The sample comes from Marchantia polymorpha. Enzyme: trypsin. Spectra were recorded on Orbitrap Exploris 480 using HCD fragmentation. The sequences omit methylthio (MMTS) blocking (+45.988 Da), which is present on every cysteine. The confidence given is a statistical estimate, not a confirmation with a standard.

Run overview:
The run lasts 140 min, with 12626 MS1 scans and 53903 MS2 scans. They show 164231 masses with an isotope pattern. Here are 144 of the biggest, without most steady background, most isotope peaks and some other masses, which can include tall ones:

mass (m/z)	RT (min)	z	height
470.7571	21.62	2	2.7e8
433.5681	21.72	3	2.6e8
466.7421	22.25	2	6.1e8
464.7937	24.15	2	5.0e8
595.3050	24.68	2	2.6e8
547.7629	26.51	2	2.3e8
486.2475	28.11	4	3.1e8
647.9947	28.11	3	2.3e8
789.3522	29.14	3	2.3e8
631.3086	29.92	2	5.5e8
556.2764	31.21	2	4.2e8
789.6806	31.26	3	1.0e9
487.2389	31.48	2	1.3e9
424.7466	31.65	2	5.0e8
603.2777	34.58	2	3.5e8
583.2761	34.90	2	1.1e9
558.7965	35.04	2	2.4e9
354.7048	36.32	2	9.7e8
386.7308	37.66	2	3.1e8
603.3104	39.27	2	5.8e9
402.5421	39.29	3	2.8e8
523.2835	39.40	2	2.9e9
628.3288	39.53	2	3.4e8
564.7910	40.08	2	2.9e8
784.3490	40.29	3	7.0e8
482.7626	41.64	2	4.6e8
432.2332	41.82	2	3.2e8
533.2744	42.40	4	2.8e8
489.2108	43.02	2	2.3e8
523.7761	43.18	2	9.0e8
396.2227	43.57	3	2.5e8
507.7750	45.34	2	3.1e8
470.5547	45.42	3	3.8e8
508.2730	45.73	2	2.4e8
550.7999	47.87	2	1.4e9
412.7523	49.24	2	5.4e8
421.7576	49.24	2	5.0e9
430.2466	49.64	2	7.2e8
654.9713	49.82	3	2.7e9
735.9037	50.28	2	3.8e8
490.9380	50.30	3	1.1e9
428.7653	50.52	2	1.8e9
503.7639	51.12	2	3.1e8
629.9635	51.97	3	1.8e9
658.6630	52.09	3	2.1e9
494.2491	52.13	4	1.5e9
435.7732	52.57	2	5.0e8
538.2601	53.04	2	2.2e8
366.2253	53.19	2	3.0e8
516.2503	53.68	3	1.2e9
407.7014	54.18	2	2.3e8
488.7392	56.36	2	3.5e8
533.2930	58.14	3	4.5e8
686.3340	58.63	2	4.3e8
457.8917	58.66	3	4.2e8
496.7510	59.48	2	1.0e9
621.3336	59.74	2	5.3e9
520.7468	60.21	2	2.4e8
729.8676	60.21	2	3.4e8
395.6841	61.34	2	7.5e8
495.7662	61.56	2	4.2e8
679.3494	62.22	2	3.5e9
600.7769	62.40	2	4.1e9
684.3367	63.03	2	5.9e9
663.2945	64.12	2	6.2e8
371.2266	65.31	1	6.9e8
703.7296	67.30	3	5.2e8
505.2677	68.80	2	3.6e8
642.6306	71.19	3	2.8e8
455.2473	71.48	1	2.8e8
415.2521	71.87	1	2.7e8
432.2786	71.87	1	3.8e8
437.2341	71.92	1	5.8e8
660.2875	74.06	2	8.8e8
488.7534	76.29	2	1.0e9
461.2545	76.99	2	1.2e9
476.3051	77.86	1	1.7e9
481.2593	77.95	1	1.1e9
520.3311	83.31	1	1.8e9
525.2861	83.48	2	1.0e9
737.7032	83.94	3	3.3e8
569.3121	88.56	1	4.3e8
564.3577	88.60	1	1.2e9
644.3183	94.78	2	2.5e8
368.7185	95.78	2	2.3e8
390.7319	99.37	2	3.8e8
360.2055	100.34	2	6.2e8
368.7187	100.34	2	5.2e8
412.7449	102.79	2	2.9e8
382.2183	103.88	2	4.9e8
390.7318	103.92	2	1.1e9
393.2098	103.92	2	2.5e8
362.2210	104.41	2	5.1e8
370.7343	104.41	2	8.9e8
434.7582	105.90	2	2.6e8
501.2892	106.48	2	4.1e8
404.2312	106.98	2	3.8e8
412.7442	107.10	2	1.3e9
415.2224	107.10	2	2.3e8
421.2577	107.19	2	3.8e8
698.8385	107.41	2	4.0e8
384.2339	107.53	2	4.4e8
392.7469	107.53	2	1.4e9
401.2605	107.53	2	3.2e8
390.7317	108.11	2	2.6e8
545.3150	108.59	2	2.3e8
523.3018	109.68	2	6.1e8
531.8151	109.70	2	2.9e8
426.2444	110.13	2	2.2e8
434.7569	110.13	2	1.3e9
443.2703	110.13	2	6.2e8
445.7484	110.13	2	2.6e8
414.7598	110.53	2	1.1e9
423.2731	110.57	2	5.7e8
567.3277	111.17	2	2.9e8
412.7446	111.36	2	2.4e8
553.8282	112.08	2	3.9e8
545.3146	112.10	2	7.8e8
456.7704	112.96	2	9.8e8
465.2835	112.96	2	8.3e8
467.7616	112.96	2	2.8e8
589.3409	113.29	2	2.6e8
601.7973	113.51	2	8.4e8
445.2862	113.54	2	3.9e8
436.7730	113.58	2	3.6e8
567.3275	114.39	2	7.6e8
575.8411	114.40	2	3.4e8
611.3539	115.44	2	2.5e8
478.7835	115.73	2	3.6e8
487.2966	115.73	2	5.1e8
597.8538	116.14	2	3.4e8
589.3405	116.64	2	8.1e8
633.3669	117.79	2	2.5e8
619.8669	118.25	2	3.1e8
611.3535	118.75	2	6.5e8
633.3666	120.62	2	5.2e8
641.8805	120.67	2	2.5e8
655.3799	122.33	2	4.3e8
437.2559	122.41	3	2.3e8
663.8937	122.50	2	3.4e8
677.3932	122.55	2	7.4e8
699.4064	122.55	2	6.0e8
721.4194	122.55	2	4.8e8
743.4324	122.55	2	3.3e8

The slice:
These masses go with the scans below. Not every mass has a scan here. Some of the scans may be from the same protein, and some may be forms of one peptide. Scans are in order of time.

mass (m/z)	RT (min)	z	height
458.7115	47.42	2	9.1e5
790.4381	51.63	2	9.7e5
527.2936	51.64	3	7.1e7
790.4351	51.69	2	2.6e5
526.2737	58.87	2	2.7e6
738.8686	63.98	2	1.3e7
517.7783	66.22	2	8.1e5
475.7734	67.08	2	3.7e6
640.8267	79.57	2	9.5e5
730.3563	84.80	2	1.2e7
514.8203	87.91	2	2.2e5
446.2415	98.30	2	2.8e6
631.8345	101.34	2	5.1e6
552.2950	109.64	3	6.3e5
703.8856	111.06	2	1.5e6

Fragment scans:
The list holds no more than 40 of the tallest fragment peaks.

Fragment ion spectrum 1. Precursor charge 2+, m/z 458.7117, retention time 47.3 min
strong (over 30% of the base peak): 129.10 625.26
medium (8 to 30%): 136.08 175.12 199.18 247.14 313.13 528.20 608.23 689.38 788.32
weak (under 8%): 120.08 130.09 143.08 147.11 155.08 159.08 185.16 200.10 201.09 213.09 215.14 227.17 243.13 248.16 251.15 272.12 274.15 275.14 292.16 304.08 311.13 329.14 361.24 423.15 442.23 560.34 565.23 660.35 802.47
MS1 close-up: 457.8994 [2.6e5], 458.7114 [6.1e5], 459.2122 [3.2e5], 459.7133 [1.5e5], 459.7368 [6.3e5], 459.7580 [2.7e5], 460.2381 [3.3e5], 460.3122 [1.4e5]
Peak assignments:
y1 +R 175.12
y4 +GCF 528.20
y5 +P 625.26
y5++ 313.13
y6 +Y 788.32
b2 +KY 292.16
y5-NH3 608.23
b2-H2O 274.15
b2-NH3 275.14
internal-PG 155.08
internal-PGC 304.08
F immonium 120.08
Y immonium 136.08
Matches: {"KYPGCFR": 0.99}
Source protein: Uncharacterized protein (Mp_3g19350, A0AAF6B2I9)

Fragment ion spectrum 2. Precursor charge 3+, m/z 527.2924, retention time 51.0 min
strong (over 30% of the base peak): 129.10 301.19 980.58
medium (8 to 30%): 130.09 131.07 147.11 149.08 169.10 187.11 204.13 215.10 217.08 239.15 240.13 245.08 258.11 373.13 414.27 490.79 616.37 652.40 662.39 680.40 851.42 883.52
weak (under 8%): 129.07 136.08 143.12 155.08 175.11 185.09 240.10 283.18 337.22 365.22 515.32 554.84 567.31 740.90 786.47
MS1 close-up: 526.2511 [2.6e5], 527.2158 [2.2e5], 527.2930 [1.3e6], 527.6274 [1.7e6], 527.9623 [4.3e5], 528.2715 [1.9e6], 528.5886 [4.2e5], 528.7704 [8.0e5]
Peak assignments:
y1 +K 147.11
y2 +G 204.13
y3 +P 301.19
y4 +L 414.27
y5 +T 515.32
y6 +T 616.37
y8 +GI 786.47
y9 +P 883.52
y10 +P 980.58
y10++ 490.79
y11++ +K 554.84
y14++ +DEQ 740.90
b2 +VD 215.10
b8 851.42
y1-H2O 129.10
y1-NH3 130.09
y3-H2O 283.18
a2 187.11
internal-PG 155.08
internal-DE-CO 217.08
internal-EQ-H2O 240.10
internal-DE 245.08
internal-EQ 258.11
internal-PPGI 365.22
internal-DEQ 373.13
internal-PPGITT 567.31
Matches: {"VDEQKPPGITTLPGK": 0.99}
Source protein: Uncharacterized protein (Mp_3g19350, A0AAF6B2I9)

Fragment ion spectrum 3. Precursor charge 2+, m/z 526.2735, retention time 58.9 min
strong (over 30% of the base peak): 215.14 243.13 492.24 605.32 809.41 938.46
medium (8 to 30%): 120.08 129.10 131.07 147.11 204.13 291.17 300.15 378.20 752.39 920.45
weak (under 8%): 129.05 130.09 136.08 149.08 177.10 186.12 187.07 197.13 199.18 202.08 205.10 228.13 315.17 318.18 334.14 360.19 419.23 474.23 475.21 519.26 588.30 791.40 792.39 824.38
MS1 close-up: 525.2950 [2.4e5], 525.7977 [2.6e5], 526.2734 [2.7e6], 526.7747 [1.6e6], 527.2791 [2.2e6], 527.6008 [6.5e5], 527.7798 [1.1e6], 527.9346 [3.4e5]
Peak assignments:
y1 +K 147.11
y2 +G 204.13
y3 +S 291.17
y4 +S 378.20
y5 +N 492.24
y6 +L 605.32
y7 +F 752.39
y8 +G 809.41
y9 +E 938.46
b2 +LE 243.13
b3 +G 300.15
y1-H2O 129.10
y1-NH3 130.09
y2-H2O 186.12
y4-H2O 360.19
y5-H2O 474.23
y5-NH3 475.21
y6-NH3 588.30
y8-H2O 791.40
y8-NH3 792.39
y9-H2O 920.45
a2 215.14
internal-GF-CO 177.10
internal-EG 187.07
internal-NS 202.08
internal-GF 205.10
internal-LN 228.13
internal-LNS 315.17
internal-GFL 318.18
internal-EGF 334.14
F immonium 120.08
Matches: {"LEGFLNSSGK": 0.99}
Source protein: Uncharacterized protein (Mp_3g19350, A0AAF6B2I9)

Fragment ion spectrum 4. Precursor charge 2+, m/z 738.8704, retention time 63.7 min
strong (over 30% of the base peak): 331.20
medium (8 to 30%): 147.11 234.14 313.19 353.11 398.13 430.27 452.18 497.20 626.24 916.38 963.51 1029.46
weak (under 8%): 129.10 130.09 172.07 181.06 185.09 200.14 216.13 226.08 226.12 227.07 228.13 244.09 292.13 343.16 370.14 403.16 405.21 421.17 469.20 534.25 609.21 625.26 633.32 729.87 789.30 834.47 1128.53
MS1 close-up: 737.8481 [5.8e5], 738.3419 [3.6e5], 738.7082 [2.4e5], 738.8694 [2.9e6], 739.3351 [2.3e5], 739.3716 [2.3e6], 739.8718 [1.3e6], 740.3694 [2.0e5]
Peak assignments:
y1 +K 147.11
y2 +S 234.14
y3 +P 331.20
y4 +V 430.27
y7 +YQL 834.47
y8 +E 963.51
b2 +QD 244.09
y1-H2O 129.10
y1-NH3 130.09
y2-H2O 216.13
y3-H2O 313.19
b2-H2O 226.08
b2-NH3 227.07
b4-NH3 398.13
b5-NH3 497.20
b6-H2O 625.26
b6-NH3 626.24
b7-NH3 789.30
b8-H2O 916.38
b9-H2O 1029.46
b10-H2O 1128.53
precursor-H2O++ 729.87
internal-GN 172.07
internal-PS 185.09
internal-YQ 292.13
internal-NVE 343.16
internal-EYQ-H2O 403.16
internal-YQL 405.21
internal-EYQ 421.17
internal-EYQL 534.25
Matches: {"QDGNVEYQLVPSK": 0.99}
Source protein: Uncharacterized protein (Mp_3g19350, A0AAF6B2I9)

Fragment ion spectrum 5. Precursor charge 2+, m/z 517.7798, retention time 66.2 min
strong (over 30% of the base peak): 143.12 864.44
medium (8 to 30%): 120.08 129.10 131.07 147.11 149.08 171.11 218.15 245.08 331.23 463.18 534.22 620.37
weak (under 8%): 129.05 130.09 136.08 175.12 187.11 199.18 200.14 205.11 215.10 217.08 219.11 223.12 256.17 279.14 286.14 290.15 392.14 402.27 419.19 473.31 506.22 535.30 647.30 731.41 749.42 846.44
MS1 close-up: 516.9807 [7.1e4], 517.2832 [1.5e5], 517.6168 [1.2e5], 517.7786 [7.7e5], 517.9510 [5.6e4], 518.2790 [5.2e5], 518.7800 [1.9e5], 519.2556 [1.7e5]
Peak assignments:
y1 +K 147.11
y2 +A 218.15
y3 +I 331.23
y4 +A 402.27
y5 +A 473.31
y6 +F 620.37
y7 +E 749.42
y8 +D 864.44
b2 +AV 171.11
b3 +D 286.14
y1-H2O 129.10
y1-NH3 130.09
y2-H2O 200.14
y7-H2O 731.41
y8-H2O 846.44
a2 143.12
internal-VD-CO 187.11
internal-VD 215.10
internal-DE-CO 217.08
internal-FA 219.11
internal-DE 245.08
internal-AAI 256.17
internal-FAA 290.15
internal-DEF 392.14
internal-EFAA 419.19
internal-DEFA 463.18
F immonium 120.08
Matches: {"AVDEFAAIAK": 0.99}
Source protein: Uncharacterized protein (Mp_3g19350, A0AAF6B2I9)

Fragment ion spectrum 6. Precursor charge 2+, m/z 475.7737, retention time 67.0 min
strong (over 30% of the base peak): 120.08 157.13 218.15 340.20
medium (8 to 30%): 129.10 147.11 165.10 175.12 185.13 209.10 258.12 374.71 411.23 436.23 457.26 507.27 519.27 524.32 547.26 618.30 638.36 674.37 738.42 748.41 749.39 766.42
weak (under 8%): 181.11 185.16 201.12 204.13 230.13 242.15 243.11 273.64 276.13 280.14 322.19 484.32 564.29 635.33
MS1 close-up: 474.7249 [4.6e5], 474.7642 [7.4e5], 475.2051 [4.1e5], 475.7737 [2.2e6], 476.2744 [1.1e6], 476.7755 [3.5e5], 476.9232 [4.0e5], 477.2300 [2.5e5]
Peak assignments:
y3 +HAL 340.20
y4 +A 411.23
y5 +L 524.32
y6 +N 638.36
y7 +Q 766.42
b2 +AL 185.13
b7 748.41
b7++ 374.71
y3-H2O 322.19
y7-NH3 749.39
a2 157.13
internal-AH-CO 181.11
internal-AH 209.10
internal-LQ 242.15
internal-QN 243.11
internal-AHA 280.14
internal-NLAH 436.23
Matches: {"ALQNLAHAL": 0.99}
Source protein: Uncharacterized protein (Mp_3g19350, A0AAF6B2I9)

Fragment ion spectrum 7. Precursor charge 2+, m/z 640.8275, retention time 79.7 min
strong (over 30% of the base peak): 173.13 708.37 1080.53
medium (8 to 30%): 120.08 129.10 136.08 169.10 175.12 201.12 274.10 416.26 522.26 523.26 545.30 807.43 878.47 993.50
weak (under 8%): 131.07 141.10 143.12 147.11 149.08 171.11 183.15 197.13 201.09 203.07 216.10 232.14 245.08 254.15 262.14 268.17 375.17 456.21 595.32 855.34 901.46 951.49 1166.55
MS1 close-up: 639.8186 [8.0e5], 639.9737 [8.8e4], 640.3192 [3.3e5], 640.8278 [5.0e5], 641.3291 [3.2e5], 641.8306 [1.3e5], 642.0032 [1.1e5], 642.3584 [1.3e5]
Peak assignments:
y1 +R 175.12
y2 +G 232.14
y4 +AI 416.26
y5 +E 545.30
y6 +Y 708.37
y7 +V 807.43
y8 +A 878.47
y9 +D 993.50
y10 +S 1080.53
b2 +TV 201.12
b5-H2O 456.21
a2 173.13
internal-AV-CO 143.12
internal-AV 171.11
internal-EA 201.09
internal-SD 203.07
internal-SDA 274.10
Y immonium 136.08
Matches: {"TVSDAVYEAIGR": 0.99}
Source protein: Uncharacterized protein (Mp_3g19350, A0AAF6B2I9)

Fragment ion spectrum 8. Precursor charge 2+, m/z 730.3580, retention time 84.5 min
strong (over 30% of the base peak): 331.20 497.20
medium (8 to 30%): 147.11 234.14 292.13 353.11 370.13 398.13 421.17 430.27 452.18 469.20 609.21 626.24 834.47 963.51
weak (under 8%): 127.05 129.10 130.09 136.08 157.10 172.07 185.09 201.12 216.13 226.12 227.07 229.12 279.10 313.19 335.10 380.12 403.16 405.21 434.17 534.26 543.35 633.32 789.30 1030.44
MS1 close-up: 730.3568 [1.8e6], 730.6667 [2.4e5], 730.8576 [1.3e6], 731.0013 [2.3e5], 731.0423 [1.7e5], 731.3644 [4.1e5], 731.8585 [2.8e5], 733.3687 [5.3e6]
Against scan 4, this peptide measures about 17.02 Da lighter. The peaks in common include that scan's y1, y2, y3, y4, y7 and y8. Shifted by that mass: scan 4's b2 to 227.07.
Peak assignments:
y1 +K 147.11
y2 +S 234.14
y3 +P 331.20
y4 +V 430.27
y5 +L 543.35
y7 +YQ 834.47
y8 +E 963.51
b2 +[Gln->pyro-Glu]-QD 227.07
b4 +GN 398.13
b5 +V 497.20
b6 +E 626.24
b7 +Y 789.30
b9 +QL 1030.44
y1-H2O 129.10
y1-NH3 130.09
y2-H2O 216.13
y3-H2O 313.19
b4-H2O 380.12
b6-NH3 609.21
a4 370.13
a5 469.20
internal-PS-CO 157.10
internal-GN 172.07
internal-PS 185.09
internal-VE-CO 201.12
internal-VE 229.12
internal-YQ 292.13
internal-EYQ-H2O 403.16
internal-YQL 405.21
internal-EYQ 421.17
internal-EYQL 534.26
Y immonium 136.08
Matches: {"[Gln->pyro-Glu]-QDGNVEYQLVPSK": 0.99}
Source protein: Uncharacterized protein (Mp_3g19350, A0AAF6B2I9)

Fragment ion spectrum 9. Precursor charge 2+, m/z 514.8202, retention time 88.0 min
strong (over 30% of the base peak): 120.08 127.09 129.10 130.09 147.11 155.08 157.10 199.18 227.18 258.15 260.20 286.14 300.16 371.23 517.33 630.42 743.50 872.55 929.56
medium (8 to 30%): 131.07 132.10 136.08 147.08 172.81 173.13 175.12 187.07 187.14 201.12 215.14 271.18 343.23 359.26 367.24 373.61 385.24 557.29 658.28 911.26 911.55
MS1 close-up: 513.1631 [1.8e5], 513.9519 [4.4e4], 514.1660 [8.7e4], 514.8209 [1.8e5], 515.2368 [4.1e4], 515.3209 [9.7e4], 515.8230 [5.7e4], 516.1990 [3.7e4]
Peak assignments:
y1 +K 147.11
y2 +L 260.20
y3 +V 359.26
y5 +SA 517.33
y6 +I 630.42
y7 +L 743.50
y8 +E 872.55
y9 +G 929.56
b2 +VG 157.10
b3 +E 286.14
y1-NH3 130.09
y9-H2O 911.55
a2 129.10
a3 258.15
internal-IS-CO 173.13
internal-GE 187.07
internal-LI-CO 199.18
internal-IS 201.12
internal-LI 227.18
internal-GEL 300.16
internal-ISAV 371.23
internal-LISA 385.24
Matches: {"VGELISAVLK": 0.99}
Source protein: Uncharacterized protein (Mp_3g19350, A0AAF6B2I9)

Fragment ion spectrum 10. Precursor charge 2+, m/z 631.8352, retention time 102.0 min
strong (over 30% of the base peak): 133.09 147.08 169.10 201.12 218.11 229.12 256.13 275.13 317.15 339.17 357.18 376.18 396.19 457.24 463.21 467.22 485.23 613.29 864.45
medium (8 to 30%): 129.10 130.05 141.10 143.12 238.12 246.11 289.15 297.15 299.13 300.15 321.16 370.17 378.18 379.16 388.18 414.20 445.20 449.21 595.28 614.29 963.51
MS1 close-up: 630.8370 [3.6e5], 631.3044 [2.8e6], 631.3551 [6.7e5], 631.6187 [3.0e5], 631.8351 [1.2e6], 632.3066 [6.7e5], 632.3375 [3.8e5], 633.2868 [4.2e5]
Peak assignments:
y8 864.45
y9 +V 963.51
b2 +DL 229.12
b3 +A 300.15
y1-H2O 129.10
a2 201.12
Matches: {"DLAVDEFAAIAK": 0.60, "anything else": 0.40}
Source protein: Uncharacterized protein (Mp_3g19350, A0AAF6B2I9), if the peptide is right

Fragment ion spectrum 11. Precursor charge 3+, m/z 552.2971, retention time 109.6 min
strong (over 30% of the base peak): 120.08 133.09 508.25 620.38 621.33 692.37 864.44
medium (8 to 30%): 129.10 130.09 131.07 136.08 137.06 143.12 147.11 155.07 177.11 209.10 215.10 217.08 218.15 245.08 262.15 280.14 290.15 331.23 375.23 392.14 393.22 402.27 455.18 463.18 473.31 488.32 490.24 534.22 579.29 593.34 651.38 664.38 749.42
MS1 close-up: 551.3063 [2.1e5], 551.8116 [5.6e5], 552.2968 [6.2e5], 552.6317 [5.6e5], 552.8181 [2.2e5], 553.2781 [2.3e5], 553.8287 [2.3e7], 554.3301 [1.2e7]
Compared with scan 5, the neutral mass is about 620.32 Da heavier. Shared peaks include that scan's y1, y2, y3, y4, y5, y6, y7 and y8.
Peak assignments:
y1 +K 147.11
y2 +A 218.15
y3 +I 331.23
y4 +A 402.27
y5 +A 473.31
y6 +F 620.38
y7 +E 749.42
y8 +D 864.44
b2 +AH 209.10
b3 +A 280.14
b4 +L 393.22
b5 +D 508.25
b6 +L 621.33
b7 +A 692.37
y1-H2O 129.10
y1-NH3 130.09
b5-H2O 490.24
a6 593.34
a7 664.38
internal-VD 215.10
internal-DE-CO 217.08
internal-DE 245.08
internal-FAA 290.15
internal-DEF 392.14
internal-DEFA 463.18
F immonium 120.08
Matches: {"AHALDLAVDEFAAIAK": 0.99}
Source protein: Uncharacterized protein (Mp_3g19350, A0AAF6B2I9)

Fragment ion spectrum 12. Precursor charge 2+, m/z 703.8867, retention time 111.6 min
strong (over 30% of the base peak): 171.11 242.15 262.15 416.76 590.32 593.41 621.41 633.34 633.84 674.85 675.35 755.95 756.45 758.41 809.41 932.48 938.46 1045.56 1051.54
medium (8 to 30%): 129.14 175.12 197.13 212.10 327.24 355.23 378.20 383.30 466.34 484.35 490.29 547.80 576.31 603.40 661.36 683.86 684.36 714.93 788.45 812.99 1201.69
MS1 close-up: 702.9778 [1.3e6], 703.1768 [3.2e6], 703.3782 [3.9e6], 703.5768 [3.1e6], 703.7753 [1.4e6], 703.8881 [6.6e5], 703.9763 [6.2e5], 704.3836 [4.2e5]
Peak assignments:
y4 378.20
y8 809.41
y9 +E 938.46
y10 +L 1051.54
b2 +LG 171.11
b3 +A 242.15
b4 +L 355.23
a4 327.24
Matches: {"LGALLEGFLNSSGK as its M+1 isotope": 0.90}
Source protein: Uncharacterized protein (Mp_3g19350, A0AAF6B2I9)

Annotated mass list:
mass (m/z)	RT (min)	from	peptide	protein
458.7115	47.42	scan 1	KYPGCFR	Uncharacterized protein (A0AAF6B2I9)
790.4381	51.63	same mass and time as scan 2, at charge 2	VDEQKPPGITTLPGK	Uncharacterized protein (A0AAF6B2I9)
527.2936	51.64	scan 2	VDEQKPPGITTLPGK	Uncharacterized protein (A0AAF6B2I9)
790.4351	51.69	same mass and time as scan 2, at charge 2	VDEQKPPGITTLPGK	Uncharacterized protein (A0AAF6B2I9)
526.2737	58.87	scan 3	LEGFLNSSGK	Uncharacterized protein (A0AAF6B2I9)
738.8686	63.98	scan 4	QDGNVEYQLVPSK	Uncharacterized protein (A0AAF6B2I9)
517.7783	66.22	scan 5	AVDEFAAIAK	Uncharacterized protein (A0AAF6B2I9)
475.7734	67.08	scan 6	ALQNLAHAL	Uncharacterized protein (A0AAF6B2I9)
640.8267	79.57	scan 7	TVSDAVYEAIGR	Uncharacterized protein (A0AAF6B2I9)
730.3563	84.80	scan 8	[Gln->pyro-Glu]-QDGNVEYQLVPSK	Uncharacterized protein (A0AAF6B2I9)
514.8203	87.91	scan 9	VGELISAVLK	Uncharacterized protein (A0AAF6B2I9)
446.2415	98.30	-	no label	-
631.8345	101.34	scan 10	DLAVDEFAAIAK (uncertain)	Uncharacterized protein (A0AAF6B2I9), if the peptide is right
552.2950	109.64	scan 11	AHALDLAVDEFAAIAK	Uncharacterized protein (A0AAF6B2I9)
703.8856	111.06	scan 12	LGALLEGFLNSSGK as its M+1 isotope	Uncharacterized protein (A0AAF6B2I9)

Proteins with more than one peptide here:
- Scans 1, 2, 3, 4, 5, 6, 7, 8, 9, 11 and 12: 10 peptides of Uncharacterized protein (Mp_3g19350, A0AAF6B2I9). These scans cover residues 80-99, 159-172, 174-194, 209-220, 406-415 and 1130-1144 of its 3118 residues. Scan 10 may belong here too.